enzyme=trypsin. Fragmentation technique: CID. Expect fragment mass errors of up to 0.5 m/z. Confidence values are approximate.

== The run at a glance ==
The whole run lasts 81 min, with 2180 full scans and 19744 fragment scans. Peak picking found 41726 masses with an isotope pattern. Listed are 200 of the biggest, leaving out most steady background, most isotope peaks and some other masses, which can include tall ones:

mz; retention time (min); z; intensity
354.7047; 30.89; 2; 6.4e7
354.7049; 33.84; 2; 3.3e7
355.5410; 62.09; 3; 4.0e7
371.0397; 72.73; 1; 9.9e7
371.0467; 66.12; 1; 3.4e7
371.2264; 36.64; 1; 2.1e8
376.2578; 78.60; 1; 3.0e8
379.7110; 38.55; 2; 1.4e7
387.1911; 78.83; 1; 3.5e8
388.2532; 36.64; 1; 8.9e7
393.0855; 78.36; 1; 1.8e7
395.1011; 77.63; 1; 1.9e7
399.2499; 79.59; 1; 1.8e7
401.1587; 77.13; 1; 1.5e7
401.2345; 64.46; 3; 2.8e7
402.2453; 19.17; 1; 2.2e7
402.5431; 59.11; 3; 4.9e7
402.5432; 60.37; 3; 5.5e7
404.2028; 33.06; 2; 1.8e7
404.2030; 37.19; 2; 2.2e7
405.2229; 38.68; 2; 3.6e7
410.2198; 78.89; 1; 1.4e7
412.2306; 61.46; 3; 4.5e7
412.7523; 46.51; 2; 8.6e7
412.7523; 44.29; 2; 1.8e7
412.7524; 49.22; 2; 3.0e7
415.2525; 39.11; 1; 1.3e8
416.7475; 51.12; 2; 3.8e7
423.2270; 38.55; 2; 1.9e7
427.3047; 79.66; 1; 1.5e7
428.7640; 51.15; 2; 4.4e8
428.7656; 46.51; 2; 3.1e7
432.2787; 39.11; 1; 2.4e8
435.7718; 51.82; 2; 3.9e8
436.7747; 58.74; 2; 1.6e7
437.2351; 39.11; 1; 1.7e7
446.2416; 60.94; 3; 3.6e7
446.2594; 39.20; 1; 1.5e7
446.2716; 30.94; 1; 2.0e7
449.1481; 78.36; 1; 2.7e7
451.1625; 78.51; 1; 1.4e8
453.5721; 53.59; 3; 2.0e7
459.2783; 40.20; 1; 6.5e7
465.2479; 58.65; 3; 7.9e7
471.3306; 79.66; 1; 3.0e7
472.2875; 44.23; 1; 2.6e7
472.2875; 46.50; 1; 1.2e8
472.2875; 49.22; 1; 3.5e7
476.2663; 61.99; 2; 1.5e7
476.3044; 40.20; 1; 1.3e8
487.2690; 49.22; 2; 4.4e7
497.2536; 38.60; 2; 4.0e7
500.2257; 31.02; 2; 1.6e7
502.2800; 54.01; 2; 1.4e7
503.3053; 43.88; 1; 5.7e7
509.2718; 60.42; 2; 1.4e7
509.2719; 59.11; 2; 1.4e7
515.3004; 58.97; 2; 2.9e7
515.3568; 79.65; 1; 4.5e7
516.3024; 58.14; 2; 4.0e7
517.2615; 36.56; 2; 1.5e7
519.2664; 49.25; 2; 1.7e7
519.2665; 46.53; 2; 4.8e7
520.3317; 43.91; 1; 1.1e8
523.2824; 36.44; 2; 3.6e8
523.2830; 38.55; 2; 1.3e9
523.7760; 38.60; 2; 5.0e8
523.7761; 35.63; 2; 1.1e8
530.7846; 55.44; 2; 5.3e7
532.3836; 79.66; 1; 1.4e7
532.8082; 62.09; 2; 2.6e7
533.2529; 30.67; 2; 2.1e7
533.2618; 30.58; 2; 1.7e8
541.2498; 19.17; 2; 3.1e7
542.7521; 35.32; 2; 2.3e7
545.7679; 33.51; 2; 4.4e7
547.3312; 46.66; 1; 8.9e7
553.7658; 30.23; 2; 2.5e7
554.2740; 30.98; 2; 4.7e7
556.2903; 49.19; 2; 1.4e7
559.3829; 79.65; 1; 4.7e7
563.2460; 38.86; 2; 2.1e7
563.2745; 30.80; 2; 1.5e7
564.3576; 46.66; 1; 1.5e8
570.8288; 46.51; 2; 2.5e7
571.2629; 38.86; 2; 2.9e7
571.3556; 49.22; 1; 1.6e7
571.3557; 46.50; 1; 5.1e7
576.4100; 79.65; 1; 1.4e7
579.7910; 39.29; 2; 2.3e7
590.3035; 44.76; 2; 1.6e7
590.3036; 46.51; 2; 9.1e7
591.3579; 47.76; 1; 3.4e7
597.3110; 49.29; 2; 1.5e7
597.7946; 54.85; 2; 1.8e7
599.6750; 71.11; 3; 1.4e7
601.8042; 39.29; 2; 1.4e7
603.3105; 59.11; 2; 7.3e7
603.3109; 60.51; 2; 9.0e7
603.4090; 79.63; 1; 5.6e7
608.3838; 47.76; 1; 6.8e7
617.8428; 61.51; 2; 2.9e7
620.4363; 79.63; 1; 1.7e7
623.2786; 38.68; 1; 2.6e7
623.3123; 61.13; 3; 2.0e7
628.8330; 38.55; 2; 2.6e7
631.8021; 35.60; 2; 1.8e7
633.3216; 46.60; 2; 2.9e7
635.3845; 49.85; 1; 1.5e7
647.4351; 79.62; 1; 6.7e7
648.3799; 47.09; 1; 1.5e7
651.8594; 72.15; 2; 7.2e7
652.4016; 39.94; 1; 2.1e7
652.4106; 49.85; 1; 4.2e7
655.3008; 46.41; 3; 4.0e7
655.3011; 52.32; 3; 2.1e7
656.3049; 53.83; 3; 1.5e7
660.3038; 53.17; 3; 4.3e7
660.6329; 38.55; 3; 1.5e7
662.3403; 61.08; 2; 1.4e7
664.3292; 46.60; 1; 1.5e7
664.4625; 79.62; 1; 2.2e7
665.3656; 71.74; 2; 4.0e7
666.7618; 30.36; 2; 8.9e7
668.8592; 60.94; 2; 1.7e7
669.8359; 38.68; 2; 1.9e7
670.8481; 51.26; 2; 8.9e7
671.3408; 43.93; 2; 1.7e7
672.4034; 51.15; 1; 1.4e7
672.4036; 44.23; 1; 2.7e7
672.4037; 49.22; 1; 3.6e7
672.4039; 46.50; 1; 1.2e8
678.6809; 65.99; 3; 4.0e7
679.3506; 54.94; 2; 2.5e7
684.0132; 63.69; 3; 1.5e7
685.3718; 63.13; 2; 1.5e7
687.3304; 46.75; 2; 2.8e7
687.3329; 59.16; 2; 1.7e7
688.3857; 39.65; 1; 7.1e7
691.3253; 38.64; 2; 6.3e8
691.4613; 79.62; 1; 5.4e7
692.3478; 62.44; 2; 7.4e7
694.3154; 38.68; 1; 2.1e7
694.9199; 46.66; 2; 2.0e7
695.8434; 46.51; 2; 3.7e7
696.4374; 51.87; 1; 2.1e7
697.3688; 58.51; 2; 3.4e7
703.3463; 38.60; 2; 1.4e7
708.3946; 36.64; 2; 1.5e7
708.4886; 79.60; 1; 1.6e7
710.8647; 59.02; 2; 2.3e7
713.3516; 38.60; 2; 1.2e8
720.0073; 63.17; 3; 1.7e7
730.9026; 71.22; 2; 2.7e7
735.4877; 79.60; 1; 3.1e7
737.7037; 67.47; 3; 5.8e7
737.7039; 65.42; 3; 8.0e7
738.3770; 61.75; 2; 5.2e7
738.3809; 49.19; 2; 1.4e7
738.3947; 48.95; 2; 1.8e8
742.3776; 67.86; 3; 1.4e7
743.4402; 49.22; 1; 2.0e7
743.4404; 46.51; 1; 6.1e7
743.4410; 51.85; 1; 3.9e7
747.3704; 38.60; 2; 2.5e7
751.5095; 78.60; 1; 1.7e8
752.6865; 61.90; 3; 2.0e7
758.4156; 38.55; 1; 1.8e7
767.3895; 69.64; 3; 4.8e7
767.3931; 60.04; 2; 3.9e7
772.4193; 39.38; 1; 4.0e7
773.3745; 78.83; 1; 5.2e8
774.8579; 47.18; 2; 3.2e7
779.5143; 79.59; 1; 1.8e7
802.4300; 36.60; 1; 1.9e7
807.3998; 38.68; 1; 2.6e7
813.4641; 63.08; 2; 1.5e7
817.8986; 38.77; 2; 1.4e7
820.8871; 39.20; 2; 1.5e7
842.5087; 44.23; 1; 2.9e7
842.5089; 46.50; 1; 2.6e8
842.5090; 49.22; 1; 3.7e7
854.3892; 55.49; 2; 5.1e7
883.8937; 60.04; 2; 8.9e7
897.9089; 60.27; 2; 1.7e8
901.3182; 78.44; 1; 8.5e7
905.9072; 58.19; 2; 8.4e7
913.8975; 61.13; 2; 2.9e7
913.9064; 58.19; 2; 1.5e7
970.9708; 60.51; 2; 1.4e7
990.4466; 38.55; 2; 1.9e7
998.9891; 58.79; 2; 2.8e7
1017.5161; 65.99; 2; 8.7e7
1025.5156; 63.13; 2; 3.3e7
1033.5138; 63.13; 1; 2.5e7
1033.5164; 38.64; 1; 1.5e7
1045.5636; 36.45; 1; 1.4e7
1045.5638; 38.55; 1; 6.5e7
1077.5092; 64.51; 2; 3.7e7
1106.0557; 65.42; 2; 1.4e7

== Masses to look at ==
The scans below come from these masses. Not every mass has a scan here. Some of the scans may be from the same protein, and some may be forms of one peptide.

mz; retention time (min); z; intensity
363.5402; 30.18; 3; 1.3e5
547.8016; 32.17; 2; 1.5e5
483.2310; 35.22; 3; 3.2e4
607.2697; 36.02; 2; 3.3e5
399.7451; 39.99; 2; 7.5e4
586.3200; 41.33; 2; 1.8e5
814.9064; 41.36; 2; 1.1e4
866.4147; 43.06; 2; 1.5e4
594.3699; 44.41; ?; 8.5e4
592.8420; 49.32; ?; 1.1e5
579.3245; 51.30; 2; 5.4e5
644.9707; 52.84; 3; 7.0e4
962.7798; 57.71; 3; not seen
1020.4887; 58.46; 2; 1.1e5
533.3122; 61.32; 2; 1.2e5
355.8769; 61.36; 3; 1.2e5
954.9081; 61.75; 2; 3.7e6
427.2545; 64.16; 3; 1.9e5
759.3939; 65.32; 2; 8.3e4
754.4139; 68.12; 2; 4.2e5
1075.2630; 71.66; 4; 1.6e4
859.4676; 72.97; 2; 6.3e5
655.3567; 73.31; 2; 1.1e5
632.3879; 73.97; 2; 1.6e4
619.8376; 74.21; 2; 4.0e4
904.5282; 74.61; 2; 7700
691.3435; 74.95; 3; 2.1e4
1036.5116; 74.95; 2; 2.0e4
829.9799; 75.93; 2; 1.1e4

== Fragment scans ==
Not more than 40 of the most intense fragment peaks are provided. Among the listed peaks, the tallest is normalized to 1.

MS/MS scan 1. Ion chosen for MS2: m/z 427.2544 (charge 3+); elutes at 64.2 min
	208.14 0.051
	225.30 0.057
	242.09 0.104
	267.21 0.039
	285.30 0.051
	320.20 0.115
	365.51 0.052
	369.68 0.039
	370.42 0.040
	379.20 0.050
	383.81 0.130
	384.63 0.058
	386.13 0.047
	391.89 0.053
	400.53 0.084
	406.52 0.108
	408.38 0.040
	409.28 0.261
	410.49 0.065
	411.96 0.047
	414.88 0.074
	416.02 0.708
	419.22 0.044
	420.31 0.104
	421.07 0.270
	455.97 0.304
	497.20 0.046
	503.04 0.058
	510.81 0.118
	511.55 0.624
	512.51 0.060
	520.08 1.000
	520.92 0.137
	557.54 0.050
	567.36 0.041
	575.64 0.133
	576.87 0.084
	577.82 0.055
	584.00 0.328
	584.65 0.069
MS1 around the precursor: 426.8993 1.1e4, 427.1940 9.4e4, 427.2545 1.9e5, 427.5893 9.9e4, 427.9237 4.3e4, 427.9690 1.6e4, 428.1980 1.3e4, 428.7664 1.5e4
Best match: ERVALAKDHLK
Reliability: uncertain
Assigned peaks: 285.30 is b5++; 510.81 is b9++; 242.09 is y2-H2O

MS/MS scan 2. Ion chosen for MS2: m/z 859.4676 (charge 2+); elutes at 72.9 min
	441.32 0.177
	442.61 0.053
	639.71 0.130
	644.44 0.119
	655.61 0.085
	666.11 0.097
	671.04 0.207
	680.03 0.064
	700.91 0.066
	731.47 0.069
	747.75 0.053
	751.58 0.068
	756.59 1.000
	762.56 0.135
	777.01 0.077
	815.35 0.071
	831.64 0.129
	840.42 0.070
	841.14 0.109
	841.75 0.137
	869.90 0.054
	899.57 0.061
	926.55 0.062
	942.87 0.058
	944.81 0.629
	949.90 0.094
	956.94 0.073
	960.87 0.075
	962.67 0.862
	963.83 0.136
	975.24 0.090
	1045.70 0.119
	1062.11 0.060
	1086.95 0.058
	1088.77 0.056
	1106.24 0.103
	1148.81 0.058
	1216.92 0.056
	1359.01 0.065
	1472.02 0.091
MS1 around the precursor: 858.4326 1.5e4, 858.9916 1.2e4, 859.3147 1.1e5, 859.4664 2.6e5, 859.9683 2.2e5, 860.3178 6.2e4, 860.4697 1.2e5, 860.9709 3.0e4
Best match: IFTEDGVSIPVTVIEV
Reliability: favoured
Assigned peaks: 756.59 is y7; 762.56 is b7; 962.67 is b9; 1359.01 is b13; 1472.02 is b14; 831.64 is b8-H2O; 963.83 is b9 isotope

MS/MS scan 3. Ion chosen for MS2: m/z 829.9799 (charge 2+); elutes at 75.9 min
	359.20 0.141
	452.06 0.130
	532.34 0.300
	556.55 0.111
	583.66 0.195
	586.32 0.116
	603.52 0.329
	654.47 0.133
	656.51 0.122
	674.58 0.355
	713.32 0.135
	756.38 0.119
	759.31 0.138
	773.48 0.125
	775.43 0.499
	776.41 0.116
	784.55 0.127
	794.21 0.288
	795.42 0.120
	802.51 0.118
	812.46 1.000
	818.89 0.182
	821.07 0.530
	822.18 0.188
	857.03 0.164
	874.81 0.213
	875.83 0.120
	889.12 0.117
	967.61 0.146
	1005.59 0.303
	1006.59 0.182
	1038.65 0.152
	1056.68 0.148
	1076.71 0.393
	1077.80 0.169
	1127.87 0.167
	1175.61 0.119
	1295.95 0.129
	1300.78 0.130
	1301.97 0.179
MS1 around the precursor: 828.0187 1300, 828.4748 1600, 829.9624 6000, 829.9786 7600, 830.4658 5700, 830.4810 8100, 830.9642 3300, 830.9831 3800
Best match: LGLSLVAMTVAASVQAK
Reliability: secure
Assigned peaks: 532.34 is y5; 603.52 is y6; 674.58 is y7; 773.48 is y8; 874.81 is y9; 1005.59 is y10; 1076.71 is y11; 1175.61 is y12; 583.66 is b6; 654.47 is b7; 1056.68 is b11; 1127.87 is b12; 656.51 is y7-H2O; 967.61 is b10-H2O; 1038.65 is b11-H2O; 1295.95 is b14-H2O; 821.07 is p-H2O++; 875.83 is y9 isotope; 1006.59 is y10 isotope; 1077.80 is y11 isotope

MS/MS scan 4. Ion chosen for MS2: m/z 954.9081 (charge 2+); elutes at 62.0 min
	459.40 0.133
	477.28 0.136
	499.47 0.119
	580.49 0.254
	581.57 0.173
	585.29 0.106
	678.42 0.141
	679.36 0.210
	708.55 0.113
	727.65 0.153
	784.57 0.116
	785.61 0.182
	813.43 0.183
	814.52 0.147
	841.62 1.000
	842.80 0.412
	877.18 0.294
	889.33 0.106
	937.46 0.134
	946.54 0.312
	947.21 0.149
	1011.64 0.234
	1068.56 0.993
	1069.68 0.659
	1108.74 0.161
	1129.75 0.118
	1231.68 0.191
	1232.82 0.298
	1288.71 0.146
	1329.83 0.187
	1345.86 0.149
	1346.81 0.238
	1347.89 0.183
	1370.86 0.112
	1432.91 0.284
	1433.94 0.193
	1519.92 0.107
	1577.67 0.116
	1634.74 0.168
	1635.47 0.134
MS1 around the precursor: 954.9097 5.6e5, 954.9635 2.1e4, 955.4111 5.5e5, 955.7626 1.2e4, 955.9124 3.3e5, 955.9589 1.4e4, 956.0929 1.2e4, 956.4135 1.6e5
Best match: EIM[Oxidation]KAYEEDYGSSLEE
Reliability: outside chance
Assigned peaks: 477.28 is y4; 784.57 is y7; 1288.71 is b10

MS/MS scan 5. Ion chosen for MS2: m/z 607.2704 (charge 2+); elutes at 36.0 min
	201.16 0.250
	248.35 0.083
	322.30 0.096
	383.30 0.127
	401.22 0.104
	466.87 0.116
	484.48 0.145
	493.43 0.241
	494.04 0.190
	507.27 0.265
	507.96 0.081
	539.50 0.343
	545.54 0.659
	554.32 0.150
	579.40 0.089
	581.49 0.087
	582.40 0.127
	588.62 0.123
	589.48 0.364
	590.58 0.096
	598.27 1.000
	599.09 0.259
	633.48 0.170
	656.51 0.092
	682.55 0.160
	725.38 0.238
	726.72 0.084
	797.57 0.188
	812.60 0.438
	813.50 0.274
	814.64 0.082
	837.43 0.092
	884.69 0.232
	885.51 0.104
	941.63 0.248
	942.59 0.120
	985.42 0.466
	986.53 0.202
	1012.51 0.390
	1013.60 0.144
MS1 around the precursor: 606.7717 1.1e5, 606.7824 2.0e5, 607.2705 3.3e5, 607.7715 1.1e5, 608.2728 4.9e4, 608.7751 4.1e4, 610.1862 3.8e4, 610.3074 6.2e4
Best match: DITSDTSGDFR
Reliability: probable
Assigned peaks: 322.30 is y2; 581.49 is y5; 682.55 is y6; 797.57 is y7; 884.69 is y8; 985.42 is y9; 493.43 is y9++; 633.48 is b6; 201.16 is a2; 598.27 is p-H2O++; 885.51 is y8 isotope; 986.53 is y9 isotope

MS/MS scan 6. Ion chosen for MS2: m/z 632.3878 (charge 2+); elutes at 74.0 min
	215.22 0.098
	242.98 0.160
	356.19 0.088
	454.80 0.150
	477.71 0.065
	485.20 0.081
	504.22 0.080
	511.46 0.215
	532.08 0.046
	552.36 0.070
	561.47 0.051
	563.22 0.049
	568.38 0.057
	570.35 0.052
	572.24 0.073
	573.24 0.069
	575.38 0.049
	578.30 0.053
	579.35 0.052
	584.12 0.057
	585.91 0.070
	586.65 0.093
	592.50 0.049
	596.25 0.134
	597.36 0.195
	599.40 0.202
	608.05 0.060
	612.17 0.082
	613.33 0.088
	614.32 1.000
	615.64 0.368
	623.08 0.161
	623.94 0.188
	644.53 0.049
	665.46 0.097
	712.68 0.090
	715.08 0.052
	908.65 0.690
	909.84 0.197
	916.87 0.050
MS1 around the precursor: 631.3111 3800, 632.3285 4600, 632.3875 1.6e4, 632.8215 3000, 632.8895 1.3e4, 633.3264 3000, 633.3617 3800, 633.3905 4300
Best match: IEIPVLPLRDV
Reliability: secure
Assigned peaks: 599.40 is y5; 712.68 is y6; 908.65 is y8; 454.80 is y8++; 511.46 is y9++; 242.98 is b2; 356.19 is b3; 552.36 is b5; 665.46 is b6; 485.20 is y4-NH3; 215.22 is a2; 909.84 is y8 isotope

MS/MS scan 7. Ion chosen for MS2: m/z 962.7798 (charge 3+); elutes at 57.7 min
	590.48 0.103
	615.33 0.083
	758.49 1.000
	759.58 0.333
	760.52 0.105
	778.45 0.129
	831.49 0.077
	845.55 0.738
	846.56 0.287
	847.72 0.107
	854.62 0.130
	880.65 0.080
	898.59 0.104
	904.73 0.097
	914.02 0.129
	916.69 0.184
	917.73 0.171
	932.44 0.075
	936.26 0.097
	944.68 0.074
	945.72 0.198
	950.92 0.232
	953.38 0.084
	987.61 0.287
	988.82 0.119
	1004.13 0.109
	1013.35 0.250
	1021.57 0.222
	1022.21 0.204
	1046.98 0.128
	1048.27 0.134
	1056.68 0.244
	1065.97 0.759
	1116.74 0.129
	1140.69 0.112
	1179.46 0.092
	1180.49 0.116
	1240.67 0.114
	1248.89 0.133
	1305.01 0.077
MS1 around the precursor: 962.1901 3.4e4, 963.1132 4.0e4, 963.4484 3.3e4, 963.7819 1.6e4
Best match: DLDTWYKEQSAAM[Oxidation]SQEAASPATVQSR
Reliability: probable
Assigned peaks: 758.49 is y7; 845.55 is y8; 916.69 is y9; 987.61 is y10; 1116.74 is y11; 854.62 is y17++; 1046.98 is y20++; 778.45 is b13++; 1021.57 is b18++; 898.59 is y9-H2O; 590.48 is y5 or b9++; 759.58 is y7 isotope; 846.56 is y8 isotope

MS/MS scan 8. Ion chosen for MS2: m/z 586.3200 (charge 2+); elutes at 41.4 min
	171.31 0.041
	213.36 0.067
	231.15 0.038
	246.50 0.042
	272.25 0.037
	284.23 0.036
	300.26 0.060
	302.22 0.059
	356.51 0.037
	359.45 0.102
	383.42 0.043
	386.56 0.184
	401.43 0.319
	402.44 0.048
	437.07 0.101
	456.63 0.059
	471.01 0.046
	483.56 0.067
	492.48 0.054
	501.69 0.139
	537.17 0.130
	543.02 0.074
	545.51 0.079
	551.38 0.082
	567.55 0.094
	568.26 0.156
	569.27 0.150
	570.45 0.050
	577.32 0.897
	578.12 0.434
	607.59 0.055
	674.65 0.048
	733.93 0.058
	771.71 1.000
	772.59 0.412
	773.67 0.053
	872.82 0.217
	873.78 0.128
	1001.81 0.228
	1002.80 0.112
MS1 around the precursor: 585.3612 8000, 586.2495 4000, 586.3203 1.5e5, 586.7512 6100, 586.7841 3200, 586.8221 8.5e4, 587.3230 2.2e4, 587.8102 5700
Best match: IAESPESVIAR
Reliability: probable
Assigned peaks: 246.50 is y2; 359.45 is y3; 545.51 is y5; 674.65 is y6; 771.71 is y7; 386.56 is y7++; 401.43 is b4; 383.42 is b4-H2O; 577.32 is p-H2O++; 402.44 is b4 isotope; 772.59 is y7 isotope

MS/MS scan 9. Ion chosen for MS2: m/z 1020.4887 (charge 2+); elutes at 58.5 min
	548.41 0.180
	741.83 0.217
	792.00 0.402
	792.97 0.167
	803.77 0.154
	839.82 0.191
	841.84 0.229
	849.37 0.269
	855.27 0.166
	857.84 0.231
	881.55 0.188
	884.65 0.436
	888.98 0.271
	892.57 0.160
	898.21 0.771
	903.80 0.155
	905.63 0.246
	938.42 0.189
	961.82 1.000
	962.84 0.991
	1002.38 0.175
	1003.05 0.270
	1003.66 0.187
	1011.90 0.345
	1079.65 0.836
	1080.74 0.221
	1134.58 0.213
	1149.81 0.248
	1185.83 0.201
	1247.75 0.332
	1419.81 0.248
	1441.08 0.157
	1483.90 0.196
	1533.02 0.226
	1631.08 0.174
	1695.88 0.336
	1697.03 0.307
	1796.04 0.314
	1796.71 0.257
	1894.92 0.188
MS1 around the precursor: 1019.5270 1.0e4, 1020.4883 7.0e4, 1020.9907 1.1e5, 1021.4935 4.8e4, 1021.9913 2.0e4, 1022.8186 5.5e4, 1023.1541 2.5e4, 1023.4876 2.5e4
Best match: LAGEGEAGEHGAPAGDLYVQV
Reliability: favoured
Assigned peaks: 961.82 is y9; 1483.90 is y15; 1079.65 is b12; 1247.75 is b14; 1419.81 is b16; 1695.88 is b18; 898.21 is b19++; 1011.90 is p-H2O++; 1080.74 is b12 isotope; 1697.03 is b18 isotope

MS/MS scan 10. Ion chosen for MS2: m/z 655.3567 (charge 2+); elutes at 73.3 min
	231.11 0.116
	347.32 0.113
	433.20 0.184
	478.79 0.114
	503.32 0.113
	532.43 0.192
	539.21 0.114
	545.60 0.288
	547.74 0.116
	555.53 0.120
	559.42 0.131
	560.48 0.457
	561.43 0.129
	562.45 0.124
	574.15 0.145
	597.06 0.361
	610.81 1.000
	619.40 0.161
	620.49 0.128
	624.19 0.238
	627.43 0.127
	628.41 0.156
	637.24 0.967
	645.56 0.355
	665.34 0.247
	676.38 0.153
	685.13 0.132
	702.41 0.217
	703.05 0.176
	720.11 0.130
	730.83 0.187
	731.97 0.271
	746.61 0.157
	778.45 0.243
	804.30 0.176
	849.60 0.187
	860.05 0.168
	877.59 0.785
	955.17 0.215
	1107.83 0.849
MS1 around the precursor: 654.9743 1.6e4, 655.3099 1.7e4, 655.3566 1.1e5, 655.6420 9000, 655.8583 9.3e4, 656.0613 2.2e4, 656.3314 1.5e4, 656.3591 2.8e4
Best match: LFAEGFLVTEIA
Reliability: probable
Assigned peaks: 433.20 is y4; 532.43 is y5; 645.56 is y6; 849.60 is y8; 665.34 is b6; 778.45 is b7; 877.59 is b8; 1107.83 is b10; 627.43 is y6-H2O

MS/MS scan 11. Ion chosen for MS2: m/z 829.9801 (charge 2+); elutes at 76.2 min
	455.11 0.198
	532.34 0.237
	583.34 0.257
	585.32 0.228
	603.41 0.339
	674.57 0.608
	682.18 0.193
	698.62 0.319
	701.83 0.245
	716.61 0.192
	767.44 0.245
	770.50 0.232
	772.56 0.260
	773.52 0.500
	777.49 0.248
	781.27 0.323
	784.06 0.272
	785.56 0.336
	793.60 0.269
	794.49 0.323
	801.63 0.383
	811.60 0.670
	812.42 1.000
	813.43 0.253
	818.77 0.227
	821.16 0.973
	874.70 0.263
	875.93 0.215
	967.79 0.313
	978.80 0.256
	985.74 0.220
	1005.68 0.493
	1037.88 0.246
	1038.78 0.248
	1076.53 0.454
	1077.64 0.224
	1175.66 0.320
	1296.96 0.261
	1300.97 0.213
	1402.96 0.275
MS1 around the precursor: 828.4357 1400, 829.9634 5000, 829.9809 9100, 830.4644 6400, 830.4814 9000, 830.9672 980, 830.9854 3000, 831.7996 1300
Same precursor as scan 3 and at about the same time. The peaks in common include scan 3's y5, y6, y7, y8, y9, y10, y11 and y12.
Best match: LGLSLVAMTVAASVQAK
Reliability: secure
Assigned peaks: 532.34 is y5; 603.41 is y6; 674.57 is y7; 773.52 is y8; 874.70 is y9; 1005.68 is y10; 1076.53 is y11; 1175.66 is y12; 583.34 is b6; 785.56 is b8; 985.74 is b10; 585.32 is y6-H2O; 767.44 is b8-H2O; 1038.78 is b11-H2O; 821.16 is p-H2O++; 1077.64 is y11 isotope

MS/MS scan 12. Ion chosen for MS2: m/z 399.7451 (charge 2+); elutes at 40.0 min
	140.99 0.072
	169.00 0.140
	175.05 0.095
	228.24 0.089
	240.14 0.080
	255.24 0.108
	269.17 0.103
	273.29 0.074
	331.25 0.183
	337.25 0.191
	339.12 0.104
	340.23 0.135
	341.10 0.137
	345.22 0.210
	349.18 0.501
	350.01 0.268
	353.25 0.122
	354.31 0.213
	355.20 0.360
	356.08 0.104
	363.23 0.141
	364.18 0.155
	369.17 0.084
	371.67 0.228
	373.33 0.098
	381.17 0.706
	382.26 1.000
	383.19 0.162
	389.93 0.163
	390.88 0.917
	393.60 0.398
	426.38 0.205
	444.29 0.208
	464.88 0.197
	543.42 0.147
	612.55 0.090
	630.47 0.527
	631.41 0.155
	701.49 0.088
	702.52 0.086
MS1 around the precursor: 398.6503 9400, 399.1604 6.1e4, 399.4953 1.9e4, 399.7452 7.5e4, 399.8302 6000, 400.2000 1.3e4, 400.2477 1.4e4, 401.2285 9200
Best match: PASVIGVR
Reliability: secure
Assigned peaks: 175.05 is y1; 331.25 is y3; 444.29 is y4; 543.42 is y5; 630.47 is y6; 701.49 is y7; 169.00 is b2; 355.20 is b4; 337.25 is b4-H2O; 140.99 is a2; 228.24 is a3; 390.88 is p-H2O++; 356.08 is b4 isotope; 631.41 is y6 isotope

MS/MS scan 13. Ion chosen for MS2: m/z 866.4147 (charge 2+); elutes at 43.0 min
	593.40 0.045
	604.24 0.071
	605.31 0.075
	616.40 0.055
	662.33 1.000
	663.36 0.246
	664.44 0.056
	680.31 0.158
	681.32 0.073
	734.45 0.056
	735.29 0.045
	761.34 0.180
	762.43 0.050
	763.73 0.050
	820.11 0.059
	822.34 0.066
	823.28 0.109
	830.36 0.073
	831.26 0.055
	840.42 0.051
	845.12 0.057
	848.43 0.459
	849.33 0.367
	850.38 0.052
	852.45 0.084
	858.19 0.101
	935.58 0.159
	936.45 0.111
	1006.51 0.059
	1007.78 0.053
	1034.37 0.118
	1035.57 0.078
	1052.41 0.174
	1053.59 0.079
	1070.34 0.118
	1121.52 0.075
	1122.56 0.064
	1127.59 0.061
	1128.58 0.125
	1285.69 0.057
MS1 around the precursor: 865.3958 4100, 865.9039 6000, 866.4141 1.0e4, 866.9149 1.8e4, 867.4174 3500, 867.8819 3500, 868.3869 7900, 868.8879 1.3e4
Best match: TSGTTYDASSVPIYNR
Reliability: probable
Assigned peaks: 662.33 is y5; 761.34 is y6; 848.43 is y7; 935.58 is y8; 1006.51 is y9; 1121.52 is y10; 1070.34 is b11; 830.36 is y7-H2O; 1052.41 is b11-H2O; 858.19 is p-NH3++; 663.36 is y5 isotope; 762.43 is y6 isotope; 936.45 is y8 isotope; 1053.59 is b11-H2O isotope; 1122.56 is y10 isotope

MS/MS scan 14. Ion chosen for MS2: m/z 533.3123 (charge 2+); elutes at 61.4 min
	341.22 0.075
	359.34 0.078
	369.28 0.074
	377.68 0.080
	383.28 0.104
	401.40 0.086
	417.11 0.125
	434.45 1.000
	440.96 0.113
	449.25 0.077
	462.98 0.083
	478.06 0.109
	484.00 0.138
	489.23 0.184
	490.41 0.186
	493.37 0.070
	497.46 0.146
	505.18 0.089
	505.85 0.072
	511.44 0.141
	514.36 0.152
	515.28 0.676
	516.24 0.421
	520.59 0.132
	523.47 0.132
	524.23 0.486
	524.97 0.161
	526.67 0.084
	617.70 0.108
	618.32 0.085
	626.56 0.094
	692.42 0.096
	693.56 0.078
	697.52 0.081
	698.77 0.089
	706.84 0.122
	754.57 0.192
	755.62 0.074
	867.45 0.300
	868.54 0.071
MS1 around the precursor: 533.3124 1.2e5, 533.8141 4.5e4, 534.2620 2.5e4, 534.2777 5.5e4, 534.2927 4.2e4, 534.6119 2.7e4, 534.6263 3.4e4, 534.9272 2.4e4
Best match: VVLGAHNLSR
Reliability: probable
Assigned peaks: 489.23 is y4; 626.56 is y5; 697.52 is y6; 754.57 is y7; 867.45 is y8; 434.45 is y8++; 484.00 is y9++; 369.28 is b4; 341.22 is a4; 524.23 is p-H2O++; 755.62 is y7 isotope; 868.54 is y8 isotope

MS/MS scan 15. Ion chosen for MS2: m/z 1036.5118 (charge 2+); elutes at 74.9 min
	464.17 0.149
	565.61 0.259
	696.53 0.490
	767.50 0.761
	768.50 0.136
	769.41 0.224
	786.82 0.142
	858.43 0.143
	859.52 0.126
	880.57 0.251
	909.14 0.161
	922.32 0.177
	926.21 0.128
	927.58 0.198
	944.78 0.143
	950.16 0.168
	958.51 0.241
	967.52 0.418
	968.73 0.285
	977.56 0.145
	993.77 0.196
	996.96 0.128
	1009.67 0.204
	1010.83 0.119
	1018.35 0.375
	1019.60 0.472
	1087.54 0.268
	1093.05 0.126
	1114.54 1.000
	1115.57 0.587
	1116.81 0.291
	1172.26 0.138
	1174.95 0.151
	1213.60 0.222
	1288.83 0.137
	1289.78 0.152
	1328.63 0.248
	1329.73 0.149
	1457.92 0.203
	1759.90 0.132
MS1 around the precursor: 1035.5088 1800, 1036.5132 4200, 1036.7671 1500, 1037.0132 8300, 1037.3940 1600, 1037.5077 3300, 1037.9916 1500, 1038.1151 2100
Best match: LAQTNSEDVFSLAMTAFAR
Reliability: secure
Assigned peaks: 464.17 is y4; 565.61 is y5; 696.53 is y6; 767.50 is y7; 880.57 is y8; 967.52 is y9; 1114.54 is y10; 1213.60 is y11; 1328.63 is y12; 1457.92 is y13; 1759.90 is y16; 944.78 is y17++; 958.51 is b9; 1087.54 is b10-H2O; 768.50 is y7 isotope; 1115.57 is y10 isotope; 1329.73 is y12 isotope

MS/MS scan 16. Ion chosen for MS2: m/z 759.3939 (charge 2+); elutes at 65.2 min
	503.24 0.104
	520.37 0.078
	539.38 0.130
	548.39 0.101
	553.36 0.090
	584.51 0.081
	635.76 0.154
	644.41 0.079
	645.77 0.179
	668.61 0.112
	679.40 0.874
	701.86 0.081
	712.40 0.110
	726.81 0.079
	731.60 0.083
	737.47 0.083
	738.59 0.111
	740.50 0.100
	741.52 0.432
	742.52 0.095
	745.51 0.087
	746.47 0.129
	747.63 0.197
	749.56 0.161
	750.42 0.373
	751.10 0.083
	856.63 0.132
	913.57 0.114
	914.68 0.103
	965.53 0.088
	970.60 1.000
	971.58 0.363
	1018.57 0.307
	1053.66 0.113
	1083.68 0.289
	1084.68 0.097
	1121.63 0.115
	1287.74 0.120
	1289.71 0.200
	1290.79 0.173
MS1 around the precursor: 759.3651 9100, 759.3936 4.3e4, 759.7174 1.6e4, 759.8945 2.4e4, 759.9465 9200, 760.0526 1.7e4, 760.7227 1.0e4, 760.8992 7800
Best match: VMGFIGGTSDRPAPI
Reliability: secure
Assigned peaks: 553.36 is y5; 668.61 is y6; 856.63 is y8; 913.57 is y9; 970.60 is y10; 1083.68 is y11; 1287.74 is y13; 548.39 is b5; 965.53 is b10; 1121.63 is b11; 1289.71 is b13; 737.47 is y7-H2O; 745.51 is b8-H2O; 520.37 is a5; 750.42 is p-H2O++; 971.58 is y10 isotope; 1084.68 is y11 isotope; 1290.79 is b13 isotope

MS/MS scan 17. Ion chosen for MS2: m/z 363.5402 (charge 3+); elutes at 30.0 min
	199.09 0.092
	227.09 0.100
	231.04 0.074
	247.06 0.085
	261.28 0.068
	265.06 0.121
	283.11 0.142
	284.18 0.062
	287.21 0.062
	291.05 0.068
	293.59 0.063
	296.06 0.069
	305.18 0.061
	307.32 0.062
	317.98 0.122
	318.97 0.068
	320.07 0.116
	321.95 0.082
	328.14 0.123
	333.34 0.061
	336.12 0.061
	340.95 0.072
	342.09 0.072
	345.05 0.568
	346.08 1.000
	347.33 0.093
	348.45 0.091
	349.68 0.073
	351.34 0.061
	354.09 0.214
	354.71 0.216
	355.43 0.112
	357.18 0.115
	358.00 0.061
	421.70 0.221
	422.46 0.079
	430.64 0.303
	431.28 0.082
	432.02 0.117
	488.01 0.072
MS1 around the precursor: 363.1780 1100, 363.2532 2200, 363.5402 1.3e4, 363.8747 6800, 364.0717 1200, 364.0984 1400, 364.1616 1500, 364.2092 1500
Best match: QTGGGTTLVVR
Reliability: uncertain
Assigned peaks: 345.05 is y6++; 430.64 is y9++; 287.21 is b3

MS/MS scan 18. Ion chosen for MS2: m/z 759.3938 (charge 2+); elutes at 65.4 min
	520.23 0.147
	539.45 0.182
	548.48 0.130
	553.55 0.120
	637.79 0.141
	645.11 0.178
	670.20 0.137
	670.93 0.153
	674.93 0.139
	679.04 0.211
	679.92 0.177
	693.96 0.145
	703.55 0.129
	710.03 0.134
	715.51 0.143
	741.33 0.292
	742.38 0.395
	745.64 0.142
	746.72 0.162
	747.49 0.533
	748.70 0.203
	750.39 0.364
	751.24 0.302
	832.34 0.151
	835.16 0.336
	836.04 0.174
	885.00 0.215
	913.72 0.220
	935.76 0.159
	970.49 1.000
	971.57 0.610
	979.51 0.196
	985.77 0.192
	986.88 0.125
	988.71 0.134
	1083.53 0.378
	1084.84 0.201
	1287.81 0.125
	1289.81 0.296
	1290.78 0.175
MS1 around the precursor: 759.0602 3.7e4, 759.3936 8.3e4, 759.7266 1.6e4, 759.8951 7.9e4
The same precursor as scan 16 and at about the same time. Recurring here: that scan's b5, b13, y5, y9, y10, y11 and y13.
Best match: VMGFIGGTSDRPAPI
Reliability: secure
Assigned peaks: 553.55 is y5; 913.72 is y9; 970.49 is y10; 1083.53 is y11; 1287.81 is y13; 710.03 is y14++; 548.48 is b5; 1289.81 is b13; 832.34 is b9-H2O; 520.23 is a5; 750.39 is p-H2O++; 971.57 is y10 isotope; 1290.78 is b13 isotope

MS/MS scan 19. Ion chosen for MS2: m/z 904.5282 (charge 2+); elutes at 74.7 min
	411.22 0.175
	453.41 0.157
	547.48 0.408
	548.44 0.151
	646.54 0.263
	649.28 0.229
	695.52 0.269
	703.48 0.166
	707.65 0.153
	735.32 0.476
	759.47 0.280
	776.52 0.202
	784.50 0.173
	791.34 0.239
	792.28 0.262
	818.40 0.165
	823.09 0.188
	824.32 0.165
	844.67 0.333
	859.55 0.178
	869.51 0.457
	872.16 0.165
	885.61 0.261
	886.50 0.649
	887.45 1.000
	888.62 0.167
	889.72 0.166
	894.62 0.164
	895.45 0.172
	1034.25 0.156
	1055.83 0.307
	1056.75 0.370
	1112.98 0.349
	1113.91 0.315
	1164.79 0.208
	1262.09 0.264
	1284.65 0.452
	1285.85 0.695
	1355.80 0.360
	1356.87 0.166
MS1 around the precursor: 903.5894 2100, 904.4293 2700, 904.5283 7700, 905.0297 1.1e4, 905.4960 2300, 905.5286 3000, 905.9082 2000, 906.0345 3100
Best match: LIILANGGPQ[Deamidated]ALVQIMR
Reliability: uncertain
Alternative assignments: LIILAN[Deamidated]GGPQALVQIMR (uncertain)
The peaks do not settle the modification site.
Assigned peaks, taking the likeliest candidate: 547.48 is y4; 646.54 is y5; 759.47 is y6; 1056.75 is y9; 1284.65 is y12; 1355.80 is y13; 735.32 is y14++; 453.41 is b4; 695.52 is b7; 1262.09 is b13; 895.45 is p-H2O++; 548.44 is y4 isotope; 1356.87 is y13 isotope

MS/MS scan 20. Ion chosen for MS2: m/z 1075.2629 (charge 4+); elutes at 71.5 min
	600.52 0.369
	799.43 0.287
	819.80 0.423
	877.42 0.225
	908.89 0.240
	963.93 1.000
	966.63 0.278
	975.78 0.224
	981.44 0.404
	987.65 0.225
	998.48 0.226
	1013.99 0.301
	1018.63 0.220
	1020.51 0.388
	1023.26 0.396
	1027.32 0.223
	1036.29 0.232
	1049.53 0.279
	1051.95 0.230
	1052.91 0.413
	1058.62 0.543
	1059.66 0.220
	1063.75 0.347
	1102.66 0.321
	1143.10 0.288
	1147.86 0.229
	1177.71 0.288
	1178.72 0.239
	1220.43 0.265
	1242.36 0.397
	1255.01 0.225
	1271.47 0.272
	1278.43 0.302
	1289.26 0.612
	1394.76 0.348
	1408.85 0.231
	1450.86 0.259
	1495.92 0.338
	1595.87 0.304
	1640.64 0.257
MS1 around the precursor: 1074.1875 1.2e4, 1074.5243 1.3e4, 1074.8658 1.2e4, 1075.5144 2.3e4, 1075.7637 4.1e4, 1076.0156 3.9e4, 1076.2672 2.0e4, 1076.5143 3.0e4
Best match: not identified

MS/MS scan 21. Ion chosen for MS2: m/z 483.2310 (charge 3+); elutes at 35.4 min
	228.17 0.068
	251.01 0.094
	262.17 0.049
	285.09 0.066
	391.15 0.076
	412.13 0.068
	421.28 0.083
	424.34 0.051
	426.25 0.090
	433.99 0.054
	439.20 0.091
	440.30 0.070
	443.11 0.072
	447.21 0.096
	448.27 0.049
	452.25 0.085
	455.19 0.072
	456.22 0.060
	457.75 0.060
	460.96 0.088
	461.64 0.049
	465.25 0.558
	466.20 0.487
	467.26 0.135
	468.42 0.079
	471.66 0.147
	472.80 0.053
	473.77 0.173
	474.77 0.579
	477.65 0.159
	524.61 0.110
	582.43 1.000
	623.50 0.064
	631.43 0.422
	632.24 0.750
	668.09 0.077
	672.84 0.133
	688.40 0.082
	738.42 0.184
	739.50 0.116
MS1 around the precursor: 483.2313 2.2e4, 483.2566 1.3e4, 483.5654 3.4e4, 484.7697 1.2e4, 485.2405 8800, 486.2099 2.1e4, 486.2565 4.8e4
Best match: NAVDN[Deamidated]ASREVESR
Reliability: probable
Assigned peaks: 262.17 is y2; 391.15 is y3; 524.61 is y9++; 582.43 is y10++; 632.24 is y11++; 285.09 is b3

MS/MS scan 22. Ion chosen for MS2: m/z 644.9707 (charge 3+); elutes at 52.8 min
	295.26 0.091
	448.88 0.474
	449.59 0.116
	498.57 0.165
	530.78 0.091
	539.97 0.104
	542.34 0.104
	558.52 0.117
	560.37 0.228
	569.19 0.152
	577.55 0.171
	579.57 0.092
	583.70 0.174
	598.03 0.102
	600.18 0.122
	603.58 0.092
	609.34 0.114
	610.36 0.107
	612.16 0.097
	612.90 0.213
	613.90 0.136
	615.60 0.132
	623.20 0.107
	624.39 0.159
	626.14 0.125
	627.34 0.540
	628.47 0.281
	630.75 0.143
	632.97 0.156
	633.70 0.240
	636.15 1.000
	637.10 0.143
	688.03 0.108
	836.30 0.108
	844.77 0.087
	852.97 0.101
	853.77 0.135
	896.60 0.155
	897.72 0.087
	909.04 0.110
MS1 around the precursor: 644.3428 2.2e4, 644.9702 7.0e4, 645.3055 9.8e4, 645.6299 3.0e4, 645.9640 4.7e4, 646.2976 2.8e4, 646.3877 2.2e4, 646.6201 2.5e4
Best match: KMEMEMEQVFEM[Oxidation]KVK
Reliability: favoured
Assigned peaks: 896.60 is y7; 448.88 is y7++; 577.55 is y9++; 897.72 is y7 isotope

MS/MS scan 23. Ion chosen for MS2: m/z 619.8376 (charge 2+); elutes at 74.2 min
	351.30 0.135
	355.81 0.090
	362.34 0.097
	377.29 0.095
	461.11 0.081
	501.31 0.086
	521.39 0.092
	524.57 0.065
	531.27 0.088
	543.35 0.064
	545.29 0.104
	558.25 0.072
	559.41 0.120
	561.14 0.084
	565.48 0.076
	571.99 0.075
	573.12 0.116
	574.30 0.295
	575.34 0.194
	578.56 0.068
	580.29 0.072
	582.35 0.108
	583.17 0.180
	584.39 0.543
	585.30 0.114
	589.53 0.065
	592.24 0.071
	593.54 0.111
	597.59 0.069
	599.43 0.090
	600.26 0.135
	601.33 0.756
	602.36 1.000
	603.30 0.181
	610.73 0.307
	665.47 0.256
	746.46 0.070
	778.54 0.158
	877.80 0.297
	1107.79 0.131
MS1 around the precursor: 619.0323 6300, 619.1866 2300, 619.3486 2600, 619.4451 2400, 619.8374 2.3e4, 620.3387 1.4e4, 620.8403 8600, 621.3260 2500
Against scan 10, this peptide measures about 71.04 Da lighter. The peaks in common include scan 10's b6 and b10. Moved by the same mass: that scan's y4 to 362.34 (y3 here).
Best match: LFAEGFLVTEI
Reliability: secure
Assigned peaks: 362.34 is y3; 665.47 is b6; 1107.79 is b10; 778.54 is y7 or b7; 610.73 is p-H2O++

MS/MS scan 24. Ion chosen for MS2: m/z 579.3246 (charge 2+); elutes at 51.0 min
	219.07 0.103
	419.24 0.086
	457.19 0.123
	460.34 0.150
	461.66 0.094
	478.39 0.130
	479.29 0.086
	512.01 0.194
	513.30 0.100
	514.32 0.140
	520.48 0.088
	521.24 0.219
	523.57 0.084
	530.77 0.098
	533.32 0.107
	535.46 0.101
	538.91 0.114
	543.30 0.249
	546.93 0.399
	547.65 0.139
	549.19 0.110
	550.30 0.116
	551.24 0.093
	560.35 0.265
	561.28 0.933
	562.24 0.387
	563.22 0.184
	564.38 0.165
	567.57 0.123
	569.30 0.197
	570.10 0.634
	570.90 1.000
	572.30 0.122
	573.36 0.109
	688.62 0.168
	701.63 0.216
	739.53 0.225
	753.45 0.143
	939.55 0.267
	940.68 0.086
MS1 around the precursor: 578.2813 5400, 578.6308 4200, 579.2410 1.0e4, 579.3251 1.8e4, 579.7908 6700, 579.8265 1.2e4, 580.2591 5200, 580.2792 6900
Best match: no confident match

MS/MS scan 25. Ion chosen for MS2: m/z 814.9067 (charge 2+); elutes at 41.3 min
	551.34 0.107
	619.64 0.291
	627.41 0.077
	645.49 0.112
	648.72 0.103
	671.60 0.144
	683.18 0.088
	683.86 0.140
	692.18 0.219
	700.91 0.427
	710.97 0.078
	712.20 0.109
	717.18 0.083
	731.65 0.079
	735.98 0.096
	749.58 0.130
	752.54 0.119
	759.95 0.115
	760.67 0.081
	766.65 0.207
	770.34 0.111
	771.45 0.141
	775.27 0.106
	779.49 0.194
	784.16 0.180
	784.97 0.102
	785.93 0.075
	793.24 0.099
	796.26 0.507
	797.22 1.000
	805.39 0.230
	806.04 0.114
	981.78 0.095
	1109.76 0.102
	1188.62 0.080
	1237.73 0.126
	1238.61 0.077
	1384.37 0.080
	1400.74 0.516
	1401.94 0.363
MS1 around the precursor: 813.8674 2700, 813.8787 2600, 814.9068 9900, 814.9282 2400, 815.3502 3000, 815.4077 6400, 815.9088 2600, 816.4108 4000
Best match: AQQIHSQTSQQYPL
Reliability: secure
Assigned peaks: 1188.62 is y10; 779.49 is y13++; 981.78 is b9; 1109.76 is b10; 1237.73 is b11; 619.64 is b11++; 1400.74 is b12; 700.91 is b12++; 749.58 is b13++; 806.04 is p-H2O++; 1238.61 is b11 isotope; 1401.94 is b12 isotope

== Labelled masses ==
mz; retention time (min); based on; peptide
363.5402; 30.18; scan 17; QTGGGTTLVVR (only a guess)
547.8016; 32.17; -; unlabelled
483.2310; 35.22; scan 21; NAVDN[Deamidated]ASREVESR
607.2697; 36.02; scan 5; DITSDTSGDFR
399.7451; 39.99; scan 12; PASVIGVR
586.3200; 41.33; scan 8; IAESPESVIAR
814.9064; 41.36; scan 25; AQQIHSQTSQQYPL
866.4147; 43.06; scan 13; TSGTTYDASSVPIYNR
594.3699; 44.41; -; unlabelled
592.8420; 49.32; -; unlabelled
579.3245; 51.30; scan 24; unlabelled
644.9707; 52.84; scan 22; KMEMEMEQVFEM[Oxidation]KVK (uncertain)
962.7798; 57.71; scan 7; DLDTWYKEQSAAM[Oxidation]SQEAASPATVQSR
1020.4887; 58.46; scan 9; LAGEGEAGEHGAPAGDLYVQV (uncertain)
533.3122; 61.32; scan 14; VVLGAHNLSR
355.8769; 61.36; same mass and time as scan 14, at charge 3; VVLGAHNLSR
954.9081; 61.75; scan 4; EIM[Oxidation]KAYEEDYGSSLEE (only a guess)
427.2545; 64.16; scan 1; ERVALAKDHLK (uncertain)
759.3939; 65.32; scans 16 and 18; VMGFIGGTSDRPAPI
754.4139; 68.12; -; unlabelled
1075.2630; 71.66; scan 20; unlabelled
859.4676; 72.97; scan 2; IFTEDGVSIPVTVIEV (uncertain)
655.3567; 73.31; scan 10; LFAEGFLVTEIA
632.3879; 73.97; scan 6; IEIPVLPLRDV
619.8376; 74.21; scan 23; LFAEGFLVTEI
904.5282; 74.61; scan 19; LIILANGGPQ[Deamidated]ALVQIMR (site uncertain)
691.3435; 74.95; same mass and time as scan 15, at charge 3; LAQTNSEDVFSLAMTAFAR
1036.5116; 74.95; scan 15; LAQTNSEDVFSLAMTAFAR
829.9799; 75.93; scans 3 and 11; LGLSLVAMTVAASVQAK